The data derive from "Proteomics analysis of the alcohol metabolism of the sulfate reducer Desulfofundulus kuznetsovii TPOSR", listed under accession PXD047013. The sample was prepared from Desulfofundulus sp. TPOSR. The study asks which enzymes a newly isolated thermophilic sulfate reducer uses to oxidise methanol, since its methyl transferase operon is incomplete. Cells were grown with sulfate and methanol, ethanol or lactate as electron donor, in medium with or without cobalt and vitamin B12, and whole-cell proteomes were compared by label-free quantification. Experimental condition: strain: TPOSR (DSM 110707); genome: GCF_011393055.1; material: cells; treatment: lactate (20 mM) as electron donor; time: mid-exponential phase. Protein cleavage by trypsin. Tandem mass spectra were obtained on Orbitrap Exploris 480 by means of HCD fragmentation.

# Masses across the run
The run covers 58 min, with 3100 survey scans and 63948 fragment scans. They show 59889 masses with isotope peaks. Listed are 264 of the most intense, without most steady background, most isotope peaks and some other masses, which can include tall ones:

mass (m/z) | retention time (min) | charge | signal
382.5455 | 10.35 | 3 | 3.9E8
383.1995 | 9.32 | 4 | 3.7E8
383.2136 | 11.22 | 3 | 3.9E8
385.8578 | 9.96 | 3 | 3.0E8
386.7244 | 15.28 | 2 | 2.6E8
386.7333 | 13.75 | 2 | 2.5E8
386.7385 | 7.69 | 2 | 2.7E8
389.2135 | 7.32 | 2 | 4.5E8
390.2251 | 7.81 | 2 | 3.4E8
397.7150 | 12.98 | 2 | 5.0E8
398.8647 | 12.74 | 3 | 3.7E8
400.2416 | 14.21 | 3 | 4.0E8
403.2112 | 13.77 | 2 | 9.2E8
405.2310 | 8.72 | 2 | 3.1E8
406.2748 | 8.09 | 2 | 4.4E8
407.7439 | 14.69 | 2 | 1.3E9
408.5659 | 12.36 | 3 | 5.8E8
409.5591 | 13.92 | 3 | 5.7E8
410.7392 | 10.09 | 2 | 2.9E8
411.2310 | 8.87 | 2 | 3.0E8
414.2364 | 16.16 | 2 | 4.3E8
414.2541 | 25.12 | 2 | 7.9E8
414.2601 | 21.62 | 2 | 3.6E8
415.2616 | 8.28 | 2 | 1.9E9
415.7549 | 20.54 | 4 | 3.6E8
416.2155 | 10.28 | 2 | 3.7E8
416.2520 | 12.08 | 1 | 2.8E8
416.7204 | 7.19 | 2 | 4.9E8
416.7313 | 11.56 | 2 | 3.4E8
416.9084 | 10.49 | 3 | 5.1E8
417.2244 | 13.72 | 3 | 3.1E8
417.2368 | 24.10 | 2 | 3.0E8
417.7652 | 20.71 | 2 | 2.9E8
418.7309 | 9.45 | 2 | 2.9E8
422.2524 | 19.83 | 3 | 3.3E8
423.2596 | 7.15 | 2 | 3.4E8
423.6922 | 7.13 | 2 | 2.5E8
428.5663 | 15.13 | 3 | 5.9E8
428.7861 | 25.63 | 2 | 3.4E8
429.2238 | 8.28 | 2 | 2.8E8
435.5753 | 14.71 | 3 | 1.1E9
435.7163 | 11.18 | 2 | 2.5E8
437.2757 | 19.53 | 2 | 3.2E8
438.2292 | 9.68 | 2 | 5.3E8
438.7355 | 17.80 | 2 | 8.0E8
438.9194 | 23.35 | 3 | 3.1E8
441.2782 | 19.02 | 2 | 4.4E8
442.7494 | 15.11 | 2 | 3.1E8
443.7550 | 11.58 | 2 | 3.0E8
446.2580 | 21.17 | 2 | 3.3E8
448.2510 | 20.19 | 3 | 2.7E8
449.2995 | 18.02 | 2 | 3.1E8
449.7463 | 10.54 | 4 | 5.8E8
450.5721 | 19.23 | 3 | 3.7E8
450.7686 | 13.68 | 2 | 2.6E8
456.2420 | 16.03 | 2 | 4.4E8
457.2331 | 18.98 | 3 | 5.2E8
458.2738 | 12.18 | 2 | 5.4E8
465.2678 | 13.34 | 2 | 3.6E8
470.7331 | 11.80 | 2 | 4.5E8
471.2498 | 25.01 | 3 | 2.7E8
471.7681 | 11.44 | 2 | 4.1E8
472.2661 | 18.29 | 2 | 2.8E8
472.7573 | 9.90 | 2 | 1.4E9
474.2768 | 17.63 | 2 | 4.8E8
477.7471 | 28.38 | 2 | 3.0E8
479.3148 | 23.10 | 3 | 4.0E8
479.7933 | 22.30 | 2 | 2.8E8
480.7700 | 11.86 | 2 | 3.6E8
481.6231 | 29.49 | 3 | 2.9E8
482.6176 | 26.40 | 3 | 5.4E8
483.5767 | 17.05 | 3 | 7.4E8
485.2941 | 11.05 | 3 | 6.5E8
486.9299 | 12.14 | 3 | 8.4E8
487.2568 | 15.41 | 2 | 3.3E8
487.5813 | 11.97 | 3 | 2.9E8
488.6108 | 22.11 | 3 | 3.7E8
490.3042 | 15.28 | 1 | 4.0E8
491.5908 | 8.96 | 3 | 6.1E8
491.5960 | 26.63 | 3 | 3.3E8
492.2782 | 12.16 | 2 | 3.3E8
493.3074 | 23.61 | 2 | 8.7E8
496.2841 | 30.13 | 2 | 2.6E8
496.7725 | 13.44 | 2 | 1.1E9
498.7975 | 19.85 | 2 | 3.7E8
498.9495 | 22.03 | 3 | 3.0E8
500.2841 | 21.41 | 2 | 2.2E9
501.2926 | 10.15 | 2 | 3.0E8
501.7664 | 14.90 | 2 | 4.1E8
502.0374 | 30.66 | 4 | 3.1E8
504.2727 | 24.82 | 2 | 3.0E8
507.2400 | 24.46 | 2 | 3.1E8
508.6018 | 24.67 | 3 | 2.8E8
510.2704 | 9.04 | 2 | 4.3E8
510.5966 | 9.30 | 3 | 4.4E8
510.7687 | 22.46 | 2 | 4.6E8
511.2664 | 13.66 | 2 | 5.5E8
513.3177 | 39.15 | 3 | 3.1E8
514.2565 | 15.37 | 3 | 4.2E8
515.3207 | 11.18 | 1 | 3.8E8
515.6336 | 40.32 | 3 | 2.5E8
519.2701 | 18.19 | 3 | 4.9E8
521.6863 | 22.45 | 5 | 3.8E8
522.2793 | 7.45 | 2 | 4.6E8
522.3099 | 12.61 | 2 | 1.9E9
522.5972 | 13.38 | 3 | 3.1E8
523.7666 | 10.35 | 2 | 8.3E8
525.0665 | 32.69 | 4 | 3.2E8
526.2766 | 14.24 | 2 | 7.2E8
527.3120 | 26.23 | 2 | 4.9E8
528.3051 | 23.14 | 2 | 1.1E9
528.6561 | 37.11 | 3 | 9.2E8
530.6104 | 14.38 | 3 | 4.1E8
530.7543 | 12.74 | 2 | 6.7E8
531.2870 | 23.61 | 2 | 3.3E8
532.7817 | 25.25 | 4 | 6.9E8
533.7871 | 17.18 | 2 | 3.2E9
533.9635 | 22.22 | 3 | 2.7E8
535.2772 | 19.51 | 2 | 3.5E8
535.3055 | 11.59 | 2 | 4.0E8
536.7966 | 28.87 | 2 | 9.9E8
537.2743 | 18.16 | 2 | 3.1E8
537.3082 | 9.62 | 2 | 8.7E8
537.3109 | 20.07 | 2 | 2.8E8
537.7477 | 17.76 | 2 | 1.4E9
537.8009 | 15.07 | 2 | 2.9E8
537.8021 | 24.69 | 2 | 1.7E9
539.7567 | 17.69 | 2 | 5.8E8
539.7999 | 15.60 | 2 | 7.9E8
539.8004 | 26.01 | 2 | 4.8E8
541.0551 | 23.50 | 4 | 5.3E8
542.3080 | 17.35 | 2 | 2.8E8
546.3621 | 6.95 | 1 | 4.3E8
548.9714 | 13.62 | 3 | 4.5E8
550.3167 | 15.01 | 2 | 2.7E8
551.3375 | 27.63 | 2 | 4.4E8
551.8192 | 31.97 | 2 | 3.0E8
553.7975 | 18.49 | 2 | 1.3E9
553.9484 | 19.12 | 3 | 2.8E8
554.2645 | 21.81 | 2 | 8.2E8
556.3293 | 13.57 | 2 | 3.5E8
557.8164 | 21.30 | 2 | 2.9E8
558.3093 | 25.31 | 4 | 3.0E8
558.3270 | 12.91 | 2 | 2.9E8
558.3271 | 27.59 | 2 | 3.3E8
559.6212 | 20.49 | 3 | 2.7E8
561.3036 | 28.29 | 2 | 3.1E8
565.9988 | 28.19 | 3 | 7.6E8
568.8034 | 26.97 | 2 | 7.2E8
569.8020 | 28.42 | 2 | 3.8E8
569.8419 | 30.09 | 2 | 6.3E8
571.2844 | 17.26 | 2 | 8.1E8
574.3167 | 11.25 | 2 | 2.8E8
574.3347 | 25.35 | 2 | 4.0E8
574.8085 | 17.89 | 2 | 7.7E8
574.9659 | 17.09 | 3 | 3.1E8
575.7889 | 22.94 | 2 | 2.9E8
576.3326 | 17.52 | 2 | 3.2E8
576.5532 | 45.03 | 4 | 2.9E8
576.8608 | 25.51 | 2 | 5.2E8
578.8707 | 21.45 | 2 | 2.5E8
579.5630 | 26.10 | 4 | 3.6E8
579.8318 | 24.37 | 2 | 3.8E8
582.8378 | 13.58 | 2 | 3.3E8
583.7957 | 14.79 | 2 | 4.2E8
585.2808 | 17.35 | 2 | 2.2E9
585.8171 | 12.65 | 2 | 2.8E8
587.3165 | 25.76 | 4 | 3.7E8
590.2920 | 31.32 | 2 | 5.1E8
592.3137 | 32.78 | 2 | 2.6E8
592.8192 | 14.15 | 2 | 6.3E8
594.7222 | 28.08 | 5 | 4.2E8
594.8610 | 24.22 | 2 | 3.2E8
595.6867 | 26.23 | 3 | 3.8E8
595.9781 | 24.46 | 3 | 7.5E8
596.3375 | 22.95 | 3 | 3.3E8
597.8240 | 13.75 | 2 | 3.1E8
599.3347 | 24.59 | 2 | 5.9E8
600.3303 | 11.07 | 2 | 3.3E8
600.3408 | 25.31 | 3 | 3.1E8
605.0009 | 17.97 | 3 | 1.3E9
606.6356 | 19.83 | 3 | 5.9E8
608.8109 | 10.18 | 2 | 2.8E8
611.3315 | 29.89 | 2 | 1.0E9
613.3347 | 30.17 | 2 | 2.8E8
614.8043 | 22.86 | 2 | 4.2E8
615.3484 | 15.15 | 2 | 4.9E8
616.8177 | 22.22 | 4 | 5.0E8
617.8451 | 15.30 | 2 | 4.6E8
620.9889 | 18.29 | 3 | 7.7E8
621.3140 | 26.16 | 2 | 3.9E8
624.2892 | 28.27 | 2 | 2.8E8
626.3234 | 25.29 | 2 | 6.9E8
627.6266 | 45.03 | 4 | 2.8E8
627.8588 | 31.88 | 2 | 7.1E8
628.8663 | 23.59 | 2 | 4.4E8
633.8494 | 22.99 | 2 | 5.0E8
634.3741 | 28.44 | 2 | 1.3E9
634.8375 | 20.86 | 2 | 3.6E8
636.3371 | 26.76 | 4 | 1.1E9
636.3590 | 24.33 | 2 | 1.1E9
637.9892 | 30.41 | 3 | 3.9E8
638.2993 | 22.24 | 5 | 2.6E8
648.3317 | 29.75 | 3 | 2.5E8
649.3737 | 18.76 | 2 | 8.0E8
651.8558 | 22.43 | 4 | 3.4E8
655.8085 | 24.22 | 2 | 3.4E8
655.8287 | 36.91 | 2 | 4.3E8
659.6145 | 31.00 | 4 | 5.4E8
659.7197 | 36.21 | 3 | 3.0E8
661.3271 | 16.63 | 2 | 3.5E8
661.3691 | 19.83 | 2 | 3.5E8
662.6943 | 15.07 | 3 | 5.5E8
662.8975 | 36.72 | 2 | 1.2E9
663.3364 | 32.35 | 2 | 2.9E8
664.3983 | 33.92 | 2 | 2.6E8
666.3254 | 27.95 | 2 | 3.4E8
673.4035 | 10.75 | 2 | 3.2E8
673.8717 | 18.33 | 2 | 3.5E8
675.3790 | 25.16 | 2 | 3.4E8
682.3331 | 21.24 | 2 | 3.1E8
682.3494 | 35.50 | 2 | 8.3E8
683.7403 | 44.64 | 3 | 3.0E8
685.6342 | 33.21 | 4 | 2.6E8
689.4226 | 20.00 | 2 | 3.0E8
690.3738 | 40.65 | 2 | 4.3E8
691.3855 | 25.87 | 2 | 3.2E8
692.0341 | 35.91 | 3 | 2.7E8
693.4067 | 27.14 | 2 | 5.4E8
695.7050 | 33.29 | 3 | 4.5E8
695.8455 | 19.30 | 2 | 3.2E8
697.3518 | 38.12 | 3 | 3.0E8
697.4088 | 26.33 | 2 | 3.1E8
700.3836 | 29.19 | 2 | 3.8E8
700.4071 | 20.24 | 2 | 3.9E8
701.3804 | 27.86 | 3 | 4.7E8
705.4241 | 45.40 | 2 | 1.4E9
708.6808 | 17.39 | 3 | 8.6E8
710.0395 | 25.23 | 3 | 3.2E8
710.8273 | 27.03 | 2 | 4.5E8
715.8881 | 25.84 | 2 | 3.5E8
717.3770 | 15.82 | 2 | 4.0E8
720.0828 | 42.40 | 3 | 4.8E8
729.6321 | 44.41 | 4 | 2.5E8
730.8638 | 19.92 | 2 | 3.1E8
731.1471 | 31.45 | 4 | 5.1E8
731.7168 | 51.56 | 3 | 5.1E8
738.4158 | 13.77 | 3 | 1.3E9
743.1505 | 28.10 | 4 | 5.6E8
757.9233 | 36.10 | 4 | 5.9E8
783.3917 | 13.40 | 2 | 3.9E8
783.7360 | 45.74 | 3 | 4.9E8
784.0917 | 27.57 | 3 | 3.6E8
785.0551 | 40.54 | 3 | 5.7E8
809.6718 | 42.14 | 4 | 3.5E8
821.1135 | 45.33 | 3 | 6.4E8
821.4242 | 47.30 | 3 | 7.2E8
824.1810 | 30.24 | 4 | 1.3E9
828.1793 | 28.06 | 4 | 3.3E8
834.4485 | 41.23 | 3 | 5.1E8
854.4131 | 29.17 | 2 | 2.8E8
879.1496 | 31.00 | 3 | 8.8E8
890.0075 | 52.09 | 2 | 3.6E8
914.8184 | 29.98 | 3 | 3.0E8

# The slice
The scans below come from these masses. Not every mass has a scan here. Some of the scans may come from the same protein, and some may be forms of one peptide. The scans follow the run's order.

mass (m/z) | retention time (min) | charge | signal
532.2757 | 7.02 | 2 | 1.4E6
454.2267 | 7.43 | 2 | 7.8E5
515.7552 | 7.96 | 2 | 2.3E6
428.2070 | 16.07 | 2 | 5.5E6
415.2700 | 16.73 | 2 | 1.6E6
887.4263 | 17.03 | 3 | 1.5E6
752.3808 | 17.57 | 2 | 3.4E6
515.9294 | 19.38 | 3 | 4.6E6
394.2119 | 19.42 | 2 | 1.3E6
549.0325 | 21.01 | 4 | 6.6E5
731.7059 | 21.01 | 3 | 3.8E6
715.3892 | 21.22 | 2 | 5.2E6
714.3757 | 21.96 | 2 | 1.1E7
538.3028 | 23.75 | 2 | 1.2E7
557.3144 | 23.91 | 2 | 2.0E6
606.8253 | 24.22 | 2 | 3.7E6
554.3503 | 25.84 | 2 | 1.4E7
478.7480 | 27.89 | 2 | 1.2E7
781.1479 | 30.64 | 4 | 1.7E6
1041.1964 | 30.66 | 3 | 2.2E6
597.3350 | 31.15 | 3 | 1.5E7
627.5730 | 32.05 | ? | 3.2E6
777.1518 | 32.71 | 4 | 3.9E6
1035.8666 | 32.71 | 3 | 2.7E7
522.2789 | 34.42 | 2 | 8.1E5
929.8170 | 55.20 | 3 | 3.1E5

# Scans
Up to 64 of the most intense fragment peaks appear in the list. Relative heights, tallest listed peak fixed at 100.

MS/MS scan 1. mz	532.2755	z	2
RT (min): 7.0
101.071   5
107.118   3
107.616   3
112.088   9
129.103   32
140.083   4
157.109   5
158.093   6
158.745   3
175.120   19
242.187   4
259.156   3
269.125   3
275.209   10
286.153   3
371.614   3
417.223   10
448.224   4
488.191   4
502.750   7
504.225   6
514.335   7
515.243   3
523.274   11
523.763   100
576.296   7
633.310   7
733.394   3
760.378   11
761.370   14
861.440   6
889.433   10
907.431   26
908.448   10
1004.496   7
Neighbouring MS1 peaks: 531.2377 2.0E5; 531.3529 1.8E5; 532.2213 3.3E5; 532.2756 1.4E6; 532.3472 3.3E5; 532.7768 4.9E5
Identified fragments:
| m/z | ion |
|---|---|
| 101.071 | Q immonium |
| 112.088 | R-17 immonium |
| 157.109 | y_1-18 |
| 158.093 | y_1-17 |
| 175.120 | y_1 |
| 286.153 | y_2-17 |
| 448.224 | b_4 |
| 523.274 | p-18(2+) |
| 523.763 | p-17(2+) |
| 576.296 | b_5 |
| 633.310 | b_6 |
| 760.378 | y_7 |
| 761.370 | b_7 |
| 861.440 | a_8 |
| 889.433 | b_8 |
| 907.431 | y_8 |
Proposed sequence: RFGSQGQQR 0.99
Source protein: DNA replication and repair protein RecF (recF, A0A1M6D1F7, Desulfofundulus thermosubterraneus)

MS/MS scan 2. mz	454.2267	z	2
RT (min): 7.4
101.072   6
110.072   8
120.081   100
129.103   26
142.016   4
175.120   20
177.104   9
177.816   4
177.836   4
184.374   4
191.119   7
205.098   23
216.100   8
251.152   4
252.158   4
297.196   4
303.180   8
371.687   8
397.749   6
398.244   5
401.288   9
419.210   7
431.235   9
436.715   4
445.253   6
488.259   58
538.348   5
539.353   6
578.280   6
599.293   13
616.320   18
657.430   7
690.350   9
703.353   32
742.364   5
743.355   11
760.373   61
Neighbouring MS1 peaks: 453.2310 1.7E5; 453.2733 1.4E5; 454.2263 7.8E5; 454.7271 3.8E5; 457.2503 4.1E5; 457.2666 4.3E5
Identified fragments:
| m/z | ion |
|---|---|
| 101.072 | Q immonium |
| 120.081 | F immonium |
| 175.120 | y_1 |
| 177.104 | a_2 |
| 205.098 | b_2 |
| 216.100 | internal SQ |
| 303.180 | y_2 |
| 371.687 | y_7-18(2+) |
| 431.235 | y_3 |
| 488.259 | y_4 |
| 599.293 | y_5-17 |
| 616.320 | y_5 |
| 703.353 | y_6 |
| 742.364 | y_7-18 |
| 743.355 | y_7-17 |
| 760.373 | y_7 |
Proposed sequence: FGSQGQQR 0.99
Source protein: DNA replication and repair protein RecF (recF, A0A1M6D1F7, Desulfofundulus thermosubterraneus)

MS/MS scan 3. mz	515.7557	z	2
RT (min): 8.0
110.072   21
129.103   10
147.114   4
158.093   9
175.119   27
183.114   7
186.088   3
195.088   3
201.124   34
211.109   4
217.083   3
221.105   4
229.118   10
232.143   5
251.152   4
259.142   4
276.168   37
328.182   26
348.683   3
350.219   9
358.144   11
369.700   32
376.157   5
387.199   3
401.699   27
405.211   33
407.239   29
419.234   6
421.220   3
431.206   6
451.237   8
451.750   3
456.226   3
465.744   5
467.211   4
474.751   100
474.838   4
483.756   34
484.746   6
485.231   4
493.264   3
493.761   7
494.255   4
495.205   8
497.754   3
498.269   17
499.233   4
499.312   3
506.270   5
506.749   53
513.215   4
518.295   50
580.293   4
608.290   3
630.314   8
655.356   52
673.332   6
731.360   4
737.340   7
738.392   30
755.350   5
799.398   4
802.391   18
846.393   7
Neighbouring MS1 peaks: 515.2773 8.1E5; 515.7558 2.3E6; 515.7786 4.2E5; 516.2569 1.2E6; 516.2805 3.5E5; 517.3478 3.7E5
Identified fragments:
| m/z | ion |
|---|---|
| 110.072 | H immonium |
| 158.093 | y_1-17 |
| 175.119 | y_1 |
| 201.124 | a_2 |
| 211.109 | b_2-18 |
| 229.118 | b_2 |
| 251.152 | internal HI |
| 259.142 | y_2-17 |
| 276.168 | y_2 |
| 328.182 | y_5(2+) |
| 358.144 | b_3-18 |
| 369.700 | y_6-64(2+) |
| 376.157 | b_3 |
| 387.199 | y_3-18 |
| 401.699 | y_6(2+) |
| 405.211 | y_3 |
| 419.234 | y_7-64(2+) |
| 451.237 | y_7(2+) |
| 483.756 | p-64(2+) |
| 495.205 | b_4-18 |
| 506.749 | p-18(2+) |
| 513.215 | b_4 |
| 518.295 | y_4 |
| 608.290 | b_5-18 |
| 655.356 | y_5 |
| 738.392 | y_6-64 |
| 755.350 | b_6 |
| 802.391 | y_6 |
Proposed sequence: EVM[Oxidation]HIETR 0.99
Source protein: Diaminopimelate epimerase (dapF, A0A1M6BQT5, Desulfofundulus thermosubterraneus)

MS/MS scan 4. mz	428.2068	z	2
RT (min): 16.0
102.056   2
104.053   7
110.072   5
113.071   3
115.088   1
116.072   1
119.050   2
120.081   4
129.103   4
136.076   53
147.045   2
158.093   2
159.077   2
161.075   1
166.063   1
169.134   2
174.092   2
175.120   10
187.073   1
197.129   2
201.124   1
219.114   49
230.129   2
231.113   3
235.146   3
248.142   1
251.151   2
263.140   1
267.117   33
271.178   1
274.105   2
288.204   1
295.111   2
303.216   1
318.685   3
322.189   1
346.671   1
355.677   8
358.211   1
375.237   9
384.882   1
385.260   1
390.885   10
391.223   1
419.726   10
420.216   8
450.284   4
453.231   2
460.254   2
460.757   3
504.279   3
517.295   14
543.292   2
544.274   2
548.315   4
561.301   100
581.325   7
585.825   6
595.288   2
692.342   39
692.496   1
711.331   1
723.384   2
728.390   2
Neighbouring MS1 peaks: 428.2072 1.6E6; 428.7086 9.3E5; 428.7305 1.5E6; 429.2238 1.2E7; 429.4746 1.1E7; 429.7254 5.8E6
Identified fragments:
| m/z | ion |
|---|---|
| 102.056 | E immonium |
| 104.053 | M immonium |
| 120.081 | F immonium |
| 158.093 | y_1-17 |
| 175.120 | y_1 |
| 231.113 | b_2-64 |
| 267.117 | a_2 |
| 295.111 | b_2 |
| 358.211 | y_3-17 |
| 375.237 | y_3 |
| 504.279 | y_4 |
| 543.292 | y_5-18 |
| 544.274 | y_5-17 |
| 561.301 | y_5 |
Proposed sequence: FM[Oxidation]GELSR 0.55 or another sequence or form 0.45
Source protein: DNA replication and repair protein RecF (recF, A0A1M6D1F7, Desulfofundulus thermosubterraneus), if the peptide is right

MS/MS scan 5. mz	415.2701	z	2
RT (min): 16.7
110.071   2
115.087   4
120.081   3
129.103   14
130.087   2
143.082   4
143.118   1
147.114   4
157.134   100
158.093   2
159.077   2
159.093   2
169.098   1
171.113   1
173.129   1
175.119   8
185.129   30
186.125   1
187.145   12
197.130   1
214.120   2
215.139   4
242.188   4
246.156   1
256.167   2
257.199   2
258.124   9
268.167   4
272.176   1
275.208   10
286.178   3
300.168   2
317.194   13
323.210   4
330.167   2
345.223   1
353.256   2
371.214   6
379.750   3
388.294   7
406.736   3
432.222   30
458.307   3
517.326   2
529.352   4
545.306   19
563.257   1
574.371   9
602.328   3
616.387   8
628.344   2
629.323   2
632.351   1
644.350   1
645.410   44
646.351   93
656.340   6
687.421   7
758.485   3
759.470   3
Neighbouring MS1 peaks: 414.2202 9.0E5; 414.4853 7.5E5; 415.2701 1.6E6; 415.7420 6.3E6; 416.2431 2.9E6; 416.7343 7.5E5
Identified fragments:
| m/z | ion |
|---|---|
| 129.103 | y_1-18 |
| 130.087 | y_1-17 |
| 147.114 | y_1 |
| 157.134 | a_2 |
| 159.093 | W immonium |
| 185.129 | b_2 |
| 242.188 | internal IK |
| 256.167 | b_3 |
| 257.199 | y_2-18 |
| 258.124 | internal AW |
| 275.208 | y_2 |
| 323.210 | y_5(2+) |
| 379.750 | y_6(2+) |
| 388.294 | y_3 |
| 574.371 | y_4 |
| 645.410 | y_5 |
Proposed sequence: AIAWIKK 0.95
Source protein: Cystathionine beta-lyase family protein involved in aluminum resistance (SAMN02745219_00443, A0A1M6BM43, Desulfofundulus thermosubterraneus)

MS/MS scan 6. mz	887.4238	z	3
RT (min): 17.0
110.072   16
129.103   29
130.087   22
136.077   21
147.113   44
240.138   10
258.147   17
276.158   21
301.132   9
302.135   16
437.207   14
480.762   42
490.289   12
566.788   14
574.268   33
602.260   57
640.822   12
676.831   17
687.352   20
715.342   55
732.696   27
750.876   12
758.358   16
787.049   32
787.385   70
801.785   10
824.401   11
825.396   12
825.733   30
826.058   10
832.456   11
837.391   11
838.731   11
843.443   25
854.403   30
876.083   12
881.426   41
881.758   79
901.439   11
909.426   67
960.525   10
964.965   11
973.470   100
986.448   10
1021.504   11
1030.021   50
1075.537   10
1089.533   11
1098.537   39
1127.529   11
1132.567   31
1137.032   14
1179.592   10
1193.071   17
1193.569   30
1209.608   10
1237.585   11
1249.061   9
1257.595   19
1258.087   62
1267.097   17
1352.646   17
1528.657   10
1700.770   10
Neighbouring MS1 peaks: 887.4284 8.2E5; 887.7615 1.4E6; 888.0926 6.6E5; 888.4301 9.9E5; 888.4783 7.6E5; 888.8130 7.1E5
Identified fragments:
| m/z | ion |
|---|---|
| 110.072 | H immonium |
| 129.103 | y_1-18 |
| 130.087 | y_1-17 |
| 136.077 | Y immonium |
| 147.113 | y_1 |
| 258.147 | y_2-18 |
| 276.158 | y_2 |
| 301.132 | internal YH |
| 302.135 | b_3 |
| 480.762 | y_8(2+) |
| 490.289 | y_4 |
| 566.788 | y_10(2+) |
| 574.268 | a_5 |
| 602.260 | b_5 |
| 676.831 | y_12(2+) |
| 687.352 | a_6 |
| 715.342 | b_6 |
| 758.358 | y_13(2+) |
| 787.049 | y_21(3+) |
| 787.385 | y_21(3+) isotope |
| 825.396 | y_22(3+) |
| 825.733 | y_22(3+) isotope |
| 832.456 | y_7 |
| 837.391 | y_15(2+) |
| 843.443 | b_7 |
| 854.403 | y_23(3+) |
| 881.426 | p-18(3+) |
| 881.758 | p-17(3+) |
| 909.426 | y_17(2+) |
| 960.525 | y_8 |
| 964.965 | y_18-17(2+) |
| 973.470 | y_18(2+) |
| 1021.504 | y_19-17(2+) |
| 1030.021 | y_19(2+) |
| 1075.537 | y_9 |
| 1089.533 | y_20-18(2+) |
| 1098.537 | y_20(2+) |
| 1127.529 | b_11-18 |
| 1132.567 | y_10 |
| 1193.071 | b_22(2+) |
| 1193.569 | b_22(2+) isotope |
| 1237.585 | y_22(2+) |
| 1249.061 | b_23-17(2+) |
| 1257.595 | b_23(2+) |
| 1352.646 | y_12 |
| 1700.770 | b_16 |
Proposed sequence: VSDYHLKGSTGYGYGDQGRETLEK 0.90
Source protein: Cystathionine beta-lyase family protein involved in aluminum resistance (SAMN02745219_00443, A0A1M6BM43, Desulfofundulus thermosubterraneus)

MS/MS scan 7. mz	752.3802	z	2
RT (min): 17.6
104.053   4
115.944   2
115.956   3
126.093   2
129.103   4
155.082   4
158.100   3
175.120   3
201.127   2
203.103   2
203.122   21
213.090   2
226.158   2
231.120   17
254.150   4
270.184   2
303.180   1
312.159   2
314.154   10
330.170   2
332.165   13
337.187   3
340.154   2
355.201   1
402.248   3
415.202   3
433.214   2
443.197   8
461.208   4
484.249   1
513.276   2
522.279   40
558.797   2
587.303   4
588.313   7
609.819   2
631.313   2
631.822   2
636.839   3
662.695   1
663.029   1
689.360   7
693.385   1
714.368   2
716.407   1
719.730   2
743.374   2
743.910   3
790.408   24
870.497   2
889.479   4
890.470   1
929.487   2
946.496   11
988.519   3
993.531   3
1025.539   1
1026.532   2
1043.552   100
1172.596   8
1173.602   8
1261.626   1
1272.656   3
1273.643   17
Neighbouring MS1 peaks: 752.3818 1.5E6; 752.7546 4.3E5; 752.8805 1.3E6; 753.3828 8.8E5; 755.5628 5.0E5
Identified fragments:
| m/z | ion |
|---|---|
| 104.053 | M immonium |
| 155.082 | internal PG |
| 175.120 | y_1 |
| 203.103 | internal TT |
| 203.122 | a_2 |
| 231.120 | b_2 |
| 254.150 | internal PGV |
| 303.180 | y_2 |
| 314.154 | b_3-18 |
| 332.165 | b_3 |
| 355.201 | internal PGVT |
| 402.248 | y_3 |
| 433.214 | a_4 |
| 443.197 | b_4-18 |
| 461.208 | b_4 |
| 513.276 | y_4-18 |
| 522.279 | y_10(2+) |
| 588.313 | y_5 |
| 689.360 | y_6 |
| 743.374 | p-18(2+) |
| 790.408 | y_7 |
| 889.479 | y_8 |
| 946.496 | y_9 |
| 1025.539 | y_10-18 |
| 1026.532 | y_10-17 |
| 1043.552 | y_10 |
| 1172.596 | y_11 |
| 1173.602 | y_11 isotope |
| 1273.643 | y_12 |
Proposed sequence: MVTEPGVTTGEVQR 0.99
Source protein: FAD-binding protein (GFC01_11545, A0A6N7IS55, Desulfofundulus thermobenzoicus)

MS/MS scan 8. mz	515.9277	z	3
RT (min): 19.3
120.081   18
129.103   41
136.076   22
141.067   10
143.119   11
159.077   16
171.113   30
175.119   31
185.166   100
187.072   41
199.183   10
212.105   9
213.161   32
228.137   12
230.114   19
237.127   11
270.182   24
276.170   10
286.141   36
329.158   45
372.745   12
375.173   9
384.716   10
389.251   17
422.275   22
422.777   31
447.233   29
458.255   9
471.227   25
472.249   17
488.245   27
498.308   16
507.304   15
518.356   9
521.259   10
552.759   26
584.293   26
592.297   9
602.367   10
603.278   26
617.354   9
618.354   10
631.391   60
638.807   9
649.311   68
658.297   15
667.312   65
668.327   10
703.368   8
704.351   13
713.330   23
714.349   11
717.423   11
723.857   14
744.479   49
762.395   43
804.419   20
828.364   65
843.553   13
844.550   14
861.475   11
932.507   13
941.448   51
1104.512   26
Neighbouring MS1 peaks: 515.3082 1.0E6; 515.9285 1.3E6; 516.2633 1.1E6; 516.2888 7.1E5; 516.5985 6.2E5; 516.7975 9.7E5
Identified fragments:
| m/z | ion |
|---|---|
| 136.076 | Y immonium |
| 143.119 | internal LG-28 |
| 171.113 | internal LG |
| 175.119 | y_1 |
| 185.166 | a_2 |
| 212.105 | internal GAT-18 |
| 213.161 | b_2 |
| 230.114 | internal GAT |
| 270.182 | b_3 |
| 447.233 | y_4 |
| 471.227 | y_8(2+) |
| 552.759 | y_9(2+) |
| 584.293 | y_5 |
| 603.278 | y_10(2+) |
| 638.807 | y_11(2+) |
| 667.312 | y_12(2+) |
| 713.330 | y_6 |
| 723.857 | y_13(2+) |
| 828.364 | y_7 |
| 941.448 | y_8 |
| 1104.512 | y_9 |
Proposed sequence: VLGATYLDEHGQSR 0.99
Source protein: Proline--tRNA ligase (proS, A0A1M6B4B7, Desulfofundulus thermosubterraneus)

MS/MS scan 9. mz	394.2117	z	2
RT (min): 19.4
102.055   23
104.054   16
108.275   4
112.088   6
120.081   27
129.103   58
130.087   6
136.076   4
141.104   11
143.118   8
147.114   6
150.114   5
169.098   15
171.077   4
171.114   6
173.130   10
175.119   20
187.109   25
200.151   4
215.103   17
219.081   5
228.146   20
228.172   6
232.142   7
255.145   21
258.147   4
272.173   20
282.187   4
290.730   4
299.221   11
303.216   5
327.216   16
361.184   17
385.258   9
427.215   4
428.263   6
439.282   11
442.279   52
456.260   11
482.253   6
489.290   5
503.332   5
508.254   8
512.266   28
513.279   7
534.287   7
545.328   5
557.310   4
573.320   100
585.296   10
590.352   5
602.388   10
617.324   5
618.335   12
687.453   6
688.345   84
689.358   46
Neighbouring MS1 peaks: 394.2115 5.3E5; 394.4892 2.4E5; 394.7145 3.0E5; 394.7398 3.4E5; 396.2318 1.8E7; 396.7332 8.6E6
Identified fragments:
| m/z | ion |
|---|---|
| 104.054 | M immonium |
| 112.088 | R-17 immonium |
| 143.118 | internal GI-28 |
| 171.114 | internal GI |
| 175.119 | y_1 |
| 187.109 | a_2 |
| 215.103 | b_2 |
| 255.145 | y_2-17 |
| 272.173 | y_2 |
| 385.258 | y_3 |
| 442.279 | y_4 |
| 573.320 | y_5 |
| 688.345 | y_6 |
Proposed sequence: VDMGIPR 0.99
Source protein: Diaminopimelate epimerase (dapF, A0A1M6BQT5, Desulfofundulus thermosubterraneus)

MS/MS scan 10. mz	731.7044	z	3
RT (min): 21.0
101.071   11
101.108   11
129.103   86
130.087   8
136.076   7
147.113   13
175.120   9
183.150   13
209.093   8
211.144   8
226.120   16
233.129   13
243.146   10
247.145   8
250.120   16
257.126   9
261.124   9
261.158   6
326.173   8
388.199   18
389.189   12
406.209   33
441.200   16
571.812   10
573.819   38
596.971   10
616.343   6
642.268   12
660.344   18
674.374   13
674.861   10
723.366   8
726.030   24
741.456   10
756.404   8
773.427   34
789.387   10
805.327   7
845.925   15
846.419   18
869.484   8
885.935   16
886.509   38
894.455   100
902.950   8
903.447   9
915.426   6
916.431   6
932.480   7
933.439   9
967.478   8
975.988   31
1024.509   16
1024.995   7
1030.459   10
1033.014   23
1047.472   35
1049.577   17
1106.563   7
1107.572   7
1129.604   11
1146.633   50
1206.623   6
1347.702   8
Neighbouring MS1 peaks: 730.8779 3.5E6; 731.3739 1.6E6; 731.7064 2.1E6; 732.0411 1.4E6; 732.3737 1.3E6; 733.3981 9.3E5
Identified fragments:
| m/z | ion |
|---|---|
| 101.071 | Q immonium |
| 101.108 | a_1 |
| 129.103 | y_1-18 |
| 130.087 | y_1-17 |
| 136.076 | Y immonium |
| 147.113 | y_1 |
| 183.150 | internal PL-28 |
| 211.144 | internal PL |
| 226.120 | b_2-17 |
| 233.129 | internal YP-28 |
| 243.146 | b_2 |
| 261.124 | internal YP |
| 261.158 | y_2 |
| 326.173 | internal PLD |
| 388.199 | b_3-18 |
| 389.189 | b_3-17 |
| 406.209 | b_3 |
| 441.200 | internal PLDD |
| 573.819 | y_9(2+) |
| 616.343 | b_5 |
| 660.344 | y_5 |
| 723.366 | y_12-17(2+) |
| 726.030 | p-17(3+) |
| 756.404 | y_6-17 |
| 773.427 | y_6 |
| 789.387 | y_13(2+) |
| 845.925 | y_14(2+) |
| 846.419 | y_14(2+) isotope |
| 869.484 | y_7-17 |
| 885.935 | y_15-17(2+) |
| 886.509 | y_7 |
| 894.455 | y_15(2+) |
| 902.950 | b_15(2+) |
| 903.447 | b_15(2+) isotope |
| 915.426 | b_8-18 |
| 916.431 | b_8-18 isotope |
| 933.439 | b_8 |
| 967.478 | y_16-17(2+) |
| 975.988 | y_16(2+) |
| 1024.509 | y_17-17(2+) |
| 1030.459 | b_9-17 |
| 1033.014 | y_17(2+) |
| 1047.472 | b_9 |
| 1049.577 | y_8 |
| 1129.604 | y_9-17 |
| 1146.633 | y_9 |
| 1347.702 | y_11 |
Proposed sequence: KNYPLDDSNPYIIRDQNK 0.99
Source protein: 4Fe-4S dicluster domain-containing protein (GFC01_00110, A0A6N7IM53, Desulfofundulus thermobenzoicus)

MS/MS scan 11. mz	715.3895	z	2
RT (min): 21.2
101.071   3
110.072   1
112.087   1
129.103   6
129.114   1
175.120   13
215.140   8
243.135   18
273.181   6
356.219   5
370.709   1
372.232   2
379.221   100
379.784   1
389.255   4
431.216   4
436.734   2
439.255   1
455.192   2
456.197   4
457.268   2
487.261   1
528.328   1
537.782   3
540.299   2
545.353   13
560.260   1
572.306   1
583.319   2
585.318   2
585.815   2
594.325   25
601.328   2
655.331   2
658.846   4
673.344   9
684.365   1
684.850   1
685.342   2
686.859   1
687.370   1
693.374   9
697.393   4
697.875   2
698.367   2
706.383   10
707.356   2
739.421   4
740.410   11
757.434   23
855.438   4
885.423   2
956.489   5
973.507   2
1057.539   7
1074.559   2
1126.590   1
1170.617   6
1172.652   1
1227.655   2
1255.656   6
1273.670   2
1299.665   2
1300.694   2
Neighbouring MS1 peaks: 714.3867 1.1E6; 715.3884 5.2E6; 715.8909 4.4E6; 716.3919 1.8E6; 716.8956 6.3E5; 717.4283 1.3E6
Identified fragments:
| m/z | ion |
|---|---|
| 112.087 | R-17 immonium |
| 129.114 | R immonium |
| 175.120 | y_1 |
| 215.140 | a_2 |
| 243.135 | b_2 |
| 356.219 | b_3 |
| 370.709 | y_6-17(2+) |
| 379.221 | y_6(2+) |
| 389.255 | y_3 |
| 431.216 | internal LTTD |
| 436.734 | y_7(2+) |
| 439.255 | b_4-18 |
| 457.268 | b_4 |
| 487.261 | y_8(2+) |
| 528.328 | y_4-17 |
| 537.782 | y_9(2+) |
| 540.299 | b_5-18 |
| 545.353 | y_4 |
| 583.319 | internal PDRLT |
| 585.318 | y_10-18(2+) |
| 585.815 | y_10-17(2+) |
| 594.325 | y_10(2+) |
| 655.331 | b_6-18 |
| 658.846 | y_11(2+) |
| 673.344 | b_6 |
| 706.383 | p-18(2+) |
| 739.421 | y_6-18 |
| 740.410 | y_6-17 |
| 757.434 | y_6 |
| 855.438 | y_7-17 |
| 885.423 | b_8 |
| 956.489 | y_8-17 |
| 973.507 | y_8 |
| 1057.539 | y_9-17 |
| 1074.559 | y_9 |
| 1170.617 | y_10-17 |
| 1227.655 | a_11 |
| 1255.656 | b_11 |
| 1299.665 | y_11-17 |
Proposed sequence: IELTTDPDRLTR 0.99
Source protein: Cytidylate kinase (cmk, A0A1M6HHF0, Desulfofundulus thermosubterraneus)

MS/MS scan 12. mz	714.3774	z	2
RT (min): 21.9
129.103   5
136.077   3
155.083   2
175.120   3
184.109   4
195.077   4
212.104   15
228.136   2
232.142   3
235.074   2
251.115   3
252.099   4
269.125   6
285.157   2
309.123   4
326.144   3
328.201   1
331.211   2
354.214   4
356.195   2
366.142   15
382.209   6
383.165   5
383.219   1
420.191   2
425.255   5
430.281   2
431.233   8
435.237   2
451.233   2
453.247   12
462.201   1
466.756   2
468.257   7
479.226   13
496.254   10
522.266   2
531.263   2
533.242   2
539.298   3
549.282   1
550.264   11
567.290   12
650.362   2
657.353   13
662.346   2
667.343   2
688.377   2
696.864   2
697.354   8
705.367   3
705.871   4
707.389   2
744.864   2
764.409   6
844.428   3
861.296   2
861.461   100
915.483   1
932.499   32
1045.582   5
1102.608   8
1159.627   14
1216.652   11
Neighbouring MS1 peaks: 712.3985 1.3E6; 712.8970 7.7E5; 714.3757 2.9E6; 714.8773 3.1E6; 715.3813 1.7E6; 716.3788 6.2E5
Identified fragments:
| m/z | ion |
|---|---|
| 136.077 | Y immonium |
| 155.083 | internal PG |
| 175.120 | y_1 |
| 184.109 | a_2 |
| 195.077 | b_2-17 |
| 212.104 | b_2 |
| 228.136 | internal GGL |
| 232.142 | y_2 |
| 251.115 | b_3-18 |
| 252.099 | b_3-17 |
| 269.125 | b_3 |
| 285.157 | internal GGGL |
| 309.123 | b_4-17 |
| 326.144 | b_4 |
| 331.211 | y_3 |
| 366.142 | b_5-17 |
| 382.209 | internal PGGGL |
| 383.165 | b_5 |
| 430.281 | y_4 |
| 431.233 | y_9(2+) |
| 453.247 | internal PGGGLA |
| 466.756 | y_10(2+) |
| 468.257 | a_6 |
| 479.226 | b_6-17 |
| 496.254 | b_6 |
| 531.263 | internal PGGGYV |
| 539.298 | a_7 |
| 549.282 | b_7-18 |
| 550.264 | b_7-17 |
| 567.290 | b_7 |
| 650.362 | y_6 |
| 657.353 | y_15(2+) |
| 705.367 | p-18(2+) |
| 705.871 | p-17(2+) |
| 707.389 | y_7 |
| 764.409 | y_8 |
| 844.428 | y_9-17 |
| 861.461 | y_9 |
| 915.483 | y_10-17 |
| 932.499 | y_10 |
| 1045.582 | y_11 |
| 1102.608 | y_12 |
| 1159.627 | y_13 |
| 1216.652 | y_14 |
Proposed sequence: NPGGGLAPGGGYVVGR 0.99
Source protein: Cystathionine beta-lyase family protein involved in aluminum resistance (SAMN02745219_00443, A0A1M6BM43, Desulfofundulus thermosubterraneus)

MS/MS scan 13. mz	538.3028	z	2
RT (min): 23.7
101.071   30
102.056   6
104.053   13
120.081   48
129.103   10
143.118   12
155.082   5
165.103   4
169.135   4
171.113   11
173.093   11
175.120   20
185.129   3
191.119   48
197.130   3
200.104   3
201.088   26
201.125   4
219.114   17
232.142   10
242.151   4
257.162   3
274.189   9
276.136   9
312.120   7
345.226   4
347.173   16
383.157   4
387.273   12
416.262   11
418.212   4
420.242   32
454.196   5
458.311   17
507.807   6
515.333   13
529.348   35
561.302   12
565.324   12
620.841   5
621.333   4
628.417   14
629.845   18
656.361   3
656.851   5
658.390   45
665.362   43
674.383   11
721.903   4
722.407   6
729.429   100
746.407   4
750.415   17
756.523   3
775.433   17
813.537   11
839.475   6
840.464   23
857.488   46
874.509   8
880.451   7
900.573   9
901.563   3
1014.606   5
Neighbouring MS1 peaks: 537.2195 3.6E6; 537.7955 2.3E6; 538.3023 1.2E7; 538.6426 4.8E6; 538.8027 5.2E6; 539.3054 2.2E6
Identified fragments:
| m/z | ion |
|---|---|
| 101.071 | Q immonium |
| 102.056 | E immonium |
| 120.081 | F immonium |
| 173.093 | internal AE-28 |
| 175.120 | y_1 |
| 185.129 | internal AL |
| 191.119 | a_2 |
| 200.104 | internal QA |
| 201.088 | internal AE |
| 219.114 | b_2 |
| 257.162 | y_2-17 |
| 274.189 | y_2 |
| 276.136 | internal FQ |
| 347.173 | b_3 |
| 387.273 | y_3 |
| 418.212 | b_4 |
| 420.242 | y_8-18(2+) |
| 458.311 | y_4 |
| 529.348 | y_5 |
| 658.390 | y_6 |
| 729.429 | y_7 |
| 839.475 | y_8-18 |
| 840.464 | y_8-17 |
| 857.488 | y_8 |
Proposed sequence: AFQAEAALVR 0.99
Source protein: Cystathionine beta-lyase family protein involved in aluminum resistance (SAMN02745219_00443, A0A1M6BM43, Desulfofundulus thermosubterraneus)
Looks chimeric with: LGIAEDNSGKLVAAVR, charge 3, m/z 538.31; its peaks: b_2 171.113, y_3 345.226, y_4 416.262, y_5 515.333, y_6 628.417, y_8 813.537, y_10 1014.606

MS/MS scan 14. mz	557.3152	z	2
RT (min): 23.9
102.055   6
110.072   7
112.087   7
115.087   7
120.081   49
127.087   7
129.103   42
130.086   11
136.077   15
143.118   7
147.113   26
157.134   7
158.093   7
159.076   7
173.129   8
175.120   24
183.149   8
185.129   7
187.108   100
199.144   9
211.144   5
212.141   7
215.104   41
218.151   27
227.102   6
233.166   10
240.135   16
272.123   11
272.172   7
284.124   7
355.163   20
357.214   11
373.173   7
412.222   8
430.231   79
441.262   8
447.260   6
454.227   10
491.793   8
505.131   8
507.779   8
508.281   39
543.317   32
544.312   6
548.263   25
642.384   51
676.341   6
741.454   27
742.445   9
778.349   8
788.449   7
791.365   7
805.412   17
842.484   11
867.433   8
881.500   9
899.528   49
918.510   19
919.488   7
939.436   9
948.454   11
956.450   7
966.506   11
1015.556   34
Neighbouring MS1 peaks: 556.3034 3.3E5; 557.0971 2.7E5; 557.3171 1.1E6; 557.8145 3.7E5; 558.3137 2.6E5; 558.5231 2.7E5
Identified fragments:
| m/z | ion |
|---|---|
| 129.103 | y_1-18 |
| 130.086 | y_1-17 |
| 147.113 | y_1 |
| 159.076 | internal GT |
| 183.149 | internal LP-28 |
| 187.108 | a_2 |
| 199.144 | internal VV |
| 211.144 | internal LP |
| 215.104 | b_2 |
| 218.151 | y_2 |
| 272.123 | b_3 |
| 284.124 | internal PDA |
| 355.163 | b_4-18 |
| 357.214 | internal VGTV |
| 373.173 | b_4 |
| 412.222 | y_4-18 |
| 430.231 | y_4 |
| 441.262 | y_9-18(2+) |
| 454.227 | b_5-18 |
| 543.317 | y_5 |
| 642.384 | y_6 |
| 741.454 | y_7 |
| 899.528 | y_9 |
Proposed sequence: DVGTVVLPDAK 0.99
Source protein: Cytidylate kinase (cmk, A0A1M6HHF0, Desulfofundulus thermosubterraneus)

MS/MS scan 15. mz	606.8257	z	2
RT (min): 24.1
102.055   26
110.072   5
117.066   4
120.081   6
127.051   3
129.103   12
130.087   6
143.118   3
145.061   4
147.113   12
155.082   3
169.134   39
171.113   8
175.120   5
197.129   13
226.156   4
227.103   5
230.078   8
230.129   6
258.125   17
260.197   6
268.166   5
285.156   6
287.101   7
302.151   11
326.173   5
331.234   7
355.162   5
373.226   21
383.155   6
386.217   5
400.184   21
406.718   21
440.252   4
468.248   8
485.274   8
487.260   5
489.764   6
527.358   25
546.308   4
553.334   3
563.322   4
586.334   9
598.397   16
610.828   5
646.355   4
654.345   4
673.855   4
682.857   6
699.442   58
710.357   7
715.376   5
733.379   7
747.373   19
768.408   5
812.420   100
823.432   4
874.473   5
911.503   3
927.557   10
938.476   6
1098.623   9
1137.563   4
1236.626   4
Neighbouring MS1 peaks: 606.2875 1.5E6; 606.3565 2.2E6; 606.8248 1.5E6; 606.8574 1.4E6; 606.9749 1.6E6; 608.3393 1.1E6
Identified fragments:
| m/z | ion |
|---|---|
| 102.055 | E immonium |
| 120.081 | F immonium |
| 175.120 | y_1 |
| 285.156 | y_6-17(2+) |
| 302.151 | b_3 |
| 326.173 | internal VPE |
| 386.217 | y_4 |
| 406.718 | y_8(2+) |
| 487.260 | y_5 |
| 586.334 | y_6 |
| 715.376 | y_7 |
| 911.503 | y_9 |
Proposed sequence: FGPVPEVTPGGR 0.99
Source protein: Protein RecA (recA, A0A1M6F0C9, Desulfofundulus thermosubterraneus)

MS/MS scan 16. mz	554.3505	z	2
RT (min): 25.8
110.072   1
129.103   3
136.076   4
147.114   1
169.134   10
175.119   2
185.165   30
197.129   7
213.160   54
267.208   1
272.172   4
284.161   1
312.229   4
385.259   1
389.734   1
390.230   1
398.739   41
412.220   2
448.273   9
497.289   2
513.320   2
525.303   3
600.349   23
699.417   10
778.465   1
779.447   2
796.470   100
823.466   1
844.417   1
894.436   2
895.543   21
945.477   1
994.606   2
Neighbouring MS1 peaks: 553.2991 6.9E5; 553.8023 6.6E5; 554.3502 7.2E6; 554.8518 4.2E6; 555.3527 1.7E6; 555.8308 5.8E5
Identified fragments:
| m/z | ion |
|---|---|
| 169.134 | internal VP-28 |
| 175.119 | y_1 |
| 185.165 | a_2 |
| 197.129 | internal VP |
| 213.160 | b_2 |
| 272.172 | y_2 |
| 284.161 | internal PVS |
| 312.229 | b_3 |
| 385.259 | y_3 |
| 389.734 | y_7-18(2+) |
| 398.739 | y_7(2+) |
| 412.220 | internal PVSQ |
| 448.273 | y_8(2+) |
| 513.320 | y_4 |
| 525.303 | internal PVSQI |
| 600.349 | y_5 |
| 699.417 | y_6 |
| 778.465 | y_7-18 |
| 779.447 | y_7-17 |
| 796.470 | y_7 |
| 895.543 | y_8 |
| 994.606 | y_9 |
Proposed sequence: IVVPVSQIPR 0.99
Source protein: FAD-binding protein (GFC01_11545, A0A6N7IS55, Desulfofundulus thermobenzoicus)

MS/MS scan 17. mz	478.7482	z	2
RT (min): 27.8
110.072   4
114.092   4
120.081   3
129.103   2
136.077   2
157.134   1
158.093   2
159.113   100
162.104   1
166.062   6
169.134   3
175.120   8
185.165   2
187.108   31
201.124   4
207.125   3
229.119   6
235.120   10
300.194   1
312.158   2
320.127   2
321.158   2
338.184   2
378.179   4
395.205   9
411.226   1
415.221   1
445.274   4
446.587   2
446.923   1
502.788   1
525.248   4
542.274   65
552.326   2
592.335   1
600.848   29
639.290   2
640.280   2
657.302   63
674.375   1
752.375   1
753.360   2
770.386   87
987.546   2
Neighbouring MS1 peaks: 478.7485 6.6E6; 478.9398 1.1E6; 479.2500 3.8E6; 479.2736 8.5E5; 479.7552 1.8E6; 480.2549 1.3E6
Identified fragments:
| m/z | ion |
|---|---|
| 120.081 | F immonium |
| 136.077 | Y immonium |
| 158.093 | y_1-17 |
| 159.113 | a_2 |
| 175.120 | y_1 |
| 187.108 | b_2 |
| 201.124 | internal ID-28 |
| 229.119 | internal ID |
| 300.194 | b_3 |
| 320.127 | internal DFG |
| 321.158 | y_2-17 |
| 338.184 | y_2 |
| 378.179 | y_3-17 |
| 395.205 | y_3 |
| 415.221 | b_4 |
| 525.248 | y_4-17 |
| 542.274 | y_4 |
| 639.290 | y_5-18 |
| 640.280 | y_5-17 |
| 657.302 | y_5 |
| 752.375 | y_6-18 |
| 753.360 | y_6-17 |
| 770.386 | y_6 |
Proposed sequence: SVIDFGYR 0.99
Source protein: 4Fe-4S dicluster domain-containing protein (GFC01_00110, A0A6N7IM53, Desulfofundulus thermobenzoicus)

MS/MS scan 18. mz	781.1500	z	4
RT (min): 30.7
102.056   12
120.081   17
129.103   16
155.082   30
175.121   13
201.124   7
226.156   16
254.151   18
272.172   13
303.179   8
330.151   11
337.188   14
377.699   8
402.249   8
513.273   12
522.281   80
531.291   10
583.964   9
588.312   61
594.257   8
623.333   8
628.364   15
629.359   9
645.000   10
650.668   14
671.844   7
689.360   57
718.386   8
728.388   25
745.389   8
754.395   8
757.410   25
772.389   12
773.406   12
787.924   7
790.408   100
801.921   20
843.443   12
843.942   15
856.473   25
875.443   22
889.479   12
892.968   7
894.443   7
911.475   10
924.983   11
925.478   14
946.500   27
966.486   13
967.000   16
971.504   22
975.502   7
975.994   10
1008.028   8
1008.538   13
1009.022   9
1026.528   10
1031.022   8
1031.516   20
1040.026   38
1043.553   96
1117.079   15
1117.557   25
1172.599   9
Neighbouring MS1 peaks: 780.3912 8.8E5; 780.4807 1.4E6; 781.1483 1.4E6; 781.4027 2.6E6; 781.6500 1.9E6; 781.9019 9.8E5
Compared with scan 7, the neutral mass is about 1617.83 Da heavier. The peaks in common include that scan's y_5, y_6, y_7, y_8, y_9, y_10, y_10(2+) and y_11.
Identified fragments:
| m/z | ion |
|---|---|
| 102.056 | E immonium |
| 120.081 | F immonium |
| 155.082 | internal PG |
| 175.121 | y_1 |
| 201.124 | internal VT |
| 254.151 | internal PGV |
| 303.179 | y_2 |
| 402.249 | y_3 |
| 513.273 | internal PGVTTG |
| 522.281 | y_10(2+) |
| 531.291 | y_4 |
| 583.964 | b_14(3+) |
| 588.312 | y_5 |
| 650.668 | b_16(3+) |
| 671.844 | b_11(2+) |
| 689.360 | y_6 |
| 728.388 | b_12(2+) |
| 772.389 | y_7-18 |
| 790.408 | y_7 |
| 801.921 | b_13(2+) |
| 875.443 | b_14(2+) |
| 889.479 | y_8 |
| 924.983 | b_15(2+) |
| 925.478 | b_8-18 |
| 946.500 | y_9 |
| 966.486 | b_16-18(2+) |
| 975.502 | b_16(2+) |
| 1026.528 | y_10-17 |
| 1031.022 | b_17-18(2+) |
| 1031.516 | b_17-17(2+) |
| 1040.026 | b_17(2+) |
| 1043.553 | y_10 |
| 1172.599 | y_11 |
Proposed sequence: MNKILEVDRENLFM[Oxidation]VTEPGVTTGEVQR 0.99
Source protein: FAD-binding protein (GFC01_11545, A0A6N7IS55, Desulfofundulus thermobenzoicus)

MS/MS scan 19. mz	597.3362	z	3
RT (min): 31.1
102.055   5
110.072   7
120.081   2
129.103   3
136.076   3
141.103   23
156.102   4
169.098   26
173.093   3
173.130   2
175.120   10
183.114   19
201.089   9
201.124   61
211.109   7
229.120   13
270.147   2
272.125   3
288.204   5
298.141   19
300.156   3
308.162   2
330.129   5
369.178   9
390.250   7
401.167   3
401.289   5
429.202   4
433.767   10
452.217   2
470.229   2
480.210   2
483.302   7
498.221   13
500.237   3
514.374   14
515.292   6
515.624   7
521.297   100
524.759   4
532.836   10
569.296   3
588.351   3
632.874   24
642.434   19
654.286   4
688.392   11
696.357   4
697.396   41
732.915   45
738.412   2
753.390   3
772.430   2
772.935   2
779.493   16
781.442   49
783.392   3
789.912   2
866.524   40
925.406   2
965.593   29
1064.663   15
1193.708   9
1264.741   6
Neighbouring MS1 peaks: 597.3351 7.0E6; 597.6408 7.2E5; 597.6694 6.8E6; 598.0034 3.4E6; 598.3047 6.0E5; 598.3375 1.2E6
Identified fragments:
| m/z | ion |
|---|---|
| 102.055 | a_1 |
| 110.072 | H immonium |
| 141.103 | internal PA-28 |
| 169.098 | internal PA |
| 173.093 | internal AE-28 |
| 175.120 | y_1 |
| 201.089 | internal AE |
| 201.124 | a_2 |
| 211.109 | b_2-18 |
| 229.120 | b_2 |
| 272.125 | internal AEA |
| 288.204 | y_2 |
| 298.141 | internal PAE |
| 300.156 | internal AEV |
| 308.162 | b_3-18 |
| 330.129 | internal EAE |
| 369.178 | internal PAEA |
| 390.250 | y_6(2+) |
| 401.167 | internal AEAE |
| 401.289 | y_3 |
| 429.202 | internal EAEV |
| 433.767 | y_7(2+) |
| 483.302 | y_8(2+) |
| 498.221 | internal PAEAE |
| 514.374 | y_4 |
| 521.297 | y_14(3+) |
| 532.836 | y_9(2+) |
| 588.351 | y_10-18(2+) |
| 632.874 | y_11(2+) |
| 642.434 | y_5 |
| 688.392 | y_12-18(2+) |
| 697.396 | y_12(2+) |
| 732.915 | y_13(2+) |
| 772.430 | y_14-18(2+) |
| 772.935 | y_14-17(2+) |
| 779.493 | y_6 |
| 781.442 | y_14(2+) |
| 866.524 | y_7 |
| 965.593 | y_8 |
| 1064.663 | y_9 |
| 1193.708 | y_10 |
| 1264.741 | y_11 |
Proposed sequence: EVPAEAEVVSHQLLLR 0.99
Source protein: Proline--tRNA ligase (proS, A0A1M6B4B7, Desulfofundulus thermosubterraneus)

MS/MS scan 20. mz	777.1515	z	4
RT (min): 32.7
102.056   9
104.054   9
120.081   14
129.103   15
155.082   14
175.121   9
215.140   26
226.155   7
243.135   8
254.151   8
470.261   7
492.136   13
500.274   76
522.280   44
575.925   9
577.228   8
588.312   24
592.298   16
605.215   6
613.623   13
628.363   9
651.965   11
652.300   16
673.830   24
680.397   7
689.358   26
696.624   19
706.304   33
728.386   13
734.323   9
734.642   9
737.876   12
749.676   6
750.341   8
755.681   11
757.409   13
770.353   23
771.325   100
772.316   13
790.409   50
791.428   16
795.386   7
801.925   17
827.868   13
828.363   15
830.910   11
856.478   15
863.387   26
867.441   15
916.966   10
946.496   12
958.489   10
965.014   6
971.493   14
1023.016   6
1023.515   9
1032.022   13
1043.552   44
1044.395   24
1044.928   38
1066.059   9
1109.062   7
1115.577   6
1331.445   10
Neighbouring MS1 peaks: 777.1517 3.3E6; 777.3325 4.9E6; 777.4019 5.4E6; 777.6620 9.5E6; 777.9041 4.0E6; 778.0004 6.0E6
Relative to scan 18, the neutral mass is about 15.99 Da lighter. Shared peaks include that scan's b_13(2+), y_1, y_5, y_6, y_7, y_9, y_10 and y_10(2+). Moved by the same mass, divided by the ion's charge: scan 18's b_14(2+) to 867.441, b_15(2+) to 916.966, b_17(2+) to 1032.022.
Identified fragments:
| m/z | ion |
|---|---|
| 102.056 | E immonium |
| 104.054 | M immonium |
| 120.081 | F immonium |
| 175.121 | y_1 |
| 254.151 | internal PGV |
| 522.280 | y_10(2+) |
| 588.312 | y_5 |
| 689.358 | y_6 |
| 728.386 | b_12(2+) |
| 790.409 | y_7 |
| 801.925 | b_13(2+) |
| 867.441 | b_14(2+) |
| 916.966 | b_15(2+) |
| 946.496 | y_9 |
| 958.489 | b_16-18(2+) |
| 1023.016 | b_17-18(2+) |
| 1023.515 | b_17-17(2+) |
| 1032.022 | b_17(2+) |
| 1043.552 | y_10 |
| 1109.062 | b_19(2+) |
Proposed sequence: MNKILEVDRENLFMVTEPGVTTGEVQR 0.90
Source protein: FAD-binding protein (GFC01_11545, A0A6N7IS55, Desulfofundulus thermobenzoicus)

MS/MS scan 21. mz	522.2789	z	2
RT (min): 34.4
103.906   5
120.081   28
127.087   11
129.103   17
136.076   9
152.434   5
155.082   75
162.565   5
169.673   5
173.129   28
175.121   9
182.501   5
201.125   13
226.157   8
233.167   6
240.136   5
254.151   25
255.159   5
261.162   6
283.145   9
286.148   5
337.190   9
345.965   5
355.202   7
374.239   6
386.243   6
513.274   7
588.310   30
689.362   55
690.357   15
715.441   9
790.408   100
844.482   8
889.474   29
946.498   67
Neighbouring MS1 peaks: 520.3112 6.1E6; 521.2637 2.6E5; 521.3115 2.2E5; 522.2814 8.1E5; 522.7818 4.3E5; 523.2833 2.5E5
Compared with scan 7, the neutral mass is about 460.20 Da lighter. Recurring here: that scan's y_1, y_5, y_6, y_7, y_8 and y_9.
Identified fragments:
| m/z | ion |
|---|---|
| 127.087 | a_2 |
| 155.082 | b_2 |
| 173.129 | internal VT-28 |
| 175.121 | y_1 |
| 201.125 | internal VT |
| 226.157 | a_3 |
| 254.151 | b_3 |
| 286.148 | y_2-17 |
| 337.190 | b_4-18 |
| 355.202 | b_4 |
| 513.274 | b_6 |
| 588.310 | y_5 |
| 689.362 | y_6 |
| 790.408 | y_7 |
| 889.474 | y_8 |
| 946.498 | y_9 |
Proposed sequence: PGVTTGEVQR 0.99
Source protein: FAD-binding protein (GFC01_11545, A0A6N7IS55, Desulfofundulus thermobenzoicus)

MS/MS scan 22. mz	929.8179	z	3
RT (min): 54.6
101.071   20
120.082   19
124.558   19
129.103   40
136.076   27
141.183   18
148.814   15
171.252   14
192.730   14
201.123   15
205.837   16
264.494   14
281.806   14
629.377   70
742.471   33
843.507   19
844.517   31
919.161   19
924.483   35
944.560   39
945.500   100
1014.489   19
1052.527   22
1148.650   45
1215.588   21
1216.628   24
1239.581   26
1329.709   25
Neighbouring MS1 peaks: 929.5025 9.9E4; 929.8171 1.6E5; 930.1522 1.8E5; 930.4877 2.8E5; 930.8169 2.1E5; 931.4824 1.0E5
Identified fragments: no ion series assigned
Proposed sequence: no peptide assigned

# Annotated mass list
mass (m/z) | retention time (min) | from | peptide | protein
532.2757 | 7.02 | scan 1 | RFGSQGQQR | recF
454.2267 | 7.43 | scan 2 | FGSQGQQR | recF
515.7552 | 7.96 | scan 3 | EVM[Oxidation]HIETR | dapF
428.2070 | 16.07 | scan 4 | FM[Oxidation]GELSR (uncertain) | recF, if the peptide is right
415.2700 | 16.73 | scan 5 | AIAWIKK | Cystathionine beta-lyase family protein involved in aluminum resistance (A0A1M6BM43)
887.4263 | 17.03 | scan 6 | VSDYHLKGSTGYGYGDQGRETLEK | Cystathionine beta-lyase family protein involved in aluminum resistance (A0A1M6BM43)
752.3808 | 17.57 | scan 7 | MVTEPGVTTGEVQR | FAD-binding protein (A0A6N7IS55)
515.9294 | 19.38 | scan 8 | VLGATYLDEHGQSR | proS
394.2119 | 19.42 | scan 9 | VDMGIPR | dapF
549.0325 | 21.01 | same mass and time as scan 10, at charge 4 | KNYPLDDSNPYIIRDQNK | 4Fe-4S dicluster domain-containing protein (A0A6N7IM53)
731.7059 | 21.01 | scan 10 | KNYPLDDSNPYIIRDQNK | 4Fe-4S dicluster domain-containing protein (A0A6N7IM53)
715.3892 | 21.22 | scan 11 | IELTTDPDRLTR | cmk
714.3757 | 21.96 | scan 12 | NPGGGLAPGGGYVVGR | Cystathionine beta-lyase family protein involved in aluminum resistance (A0A1M6BM43)
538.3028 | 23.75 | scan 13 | AFQAEAALVR | Cystathionine beta-lyase family protein involved in aluminum resistance (A0A1M6BM43)
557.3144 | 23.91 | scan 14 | DVGTVVLPDAK | cmk
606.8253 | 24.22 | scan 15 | FGPVPEVTPGGR | recA
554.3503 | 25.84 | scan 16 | IVVPVSQIPR | FAD-binding protein (A0A6N7IS55)
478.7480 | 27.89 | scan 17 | SVIDFGYR | 4Fe-4S dicluster domain-containing protein (A0A6N7IM53)
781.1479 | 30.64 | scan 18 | MNKILEVDRENLFM[Oxidation]VTEPGVTTGEVQR | FAD-binding protein (A0A6N7IS55)
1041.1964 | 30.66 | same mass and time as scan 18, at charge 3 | MNKILEVDRENLFM[Oxidation]VTEPGVTTGEVQR | FAD-binding protein (A0A6N7IS55)
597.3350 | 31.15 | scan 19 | EVPAEAEVVSHQLLLR | proS
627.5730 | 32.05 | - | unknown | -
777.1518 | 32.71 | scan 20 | MNKILEVDRENLFMVTEPGVTTGEVQR | FAD-binding protein (A0A6N7IS55)
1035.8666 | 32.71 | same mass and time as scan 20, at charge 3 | MNKILEVDRENLFMVTEPGVTTGEVQR | FAD-binding protein (A0A6N7IS55)
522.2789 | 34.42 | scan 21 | PGVTTGEVQR | FAD-binding protein (A0A6N7IS55)
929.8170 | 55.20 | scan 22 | unknown | -

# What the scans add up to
- Scans 1 and 2: 2 peptides of DNA replication and repair protein RecF (recF, A0A1M6D1F7, Desulfofundulus thermosubterraneus). These scans cover residues 278-286 of its 368 residues. Scan 4 may belong here too.
- Scans 3 and 9: 2 peptides of Diaminopimelate epimerase (dapF, A0A1M6BQT5, Desulfofundulus thermosubterraneus). These scans cover residues 94-101 and 121-127 of its 280 residues.
- Scans 5, 6, 12 and 13: 4 peptides of Cystathionine beta-lyase family protein involved in aluminum resistance (SAMN02745219_00443, A0A1M6BM43, Desulfofundulus thermosubterraneus). These scans cover residues 44-67, 72-81, 186-192 and 229-244 of its 415 residues.
- Scans 7, 16, 18, 20 and 21: 4 peptides of FAD-binding protein (GFC01_11545, A0A6N7IS55, Desulfofundulus thermobenzoicus). These scans cover residues 100-126 and 351-360 of its 471 residues.
- Scans 8 and 19: 2 peptides of Proline--tRNA ligase (proS, A0A1M6B4B7, Desulfofundulus thermosubterraneus). These scans cover residues 13-28 and 423-436 of its 571 residues.
- Scans 10 and 17: 2 peptides of 4Fe-4S dicluster domain-containing protein (GFC01_00110, A0A6N7IM53, Desulfofundulus thermobenzoicus). These scans cover residues 130-147 and 165-172 of its 310 residues.
- Scans 11 and 14: 2 peptides of Cytidylate kinase (cmk, A0A1M6HHF0, Desulfofundulus thermosubterraneus). These scans cover residues 68-79 and 132-142 of its 225 residues.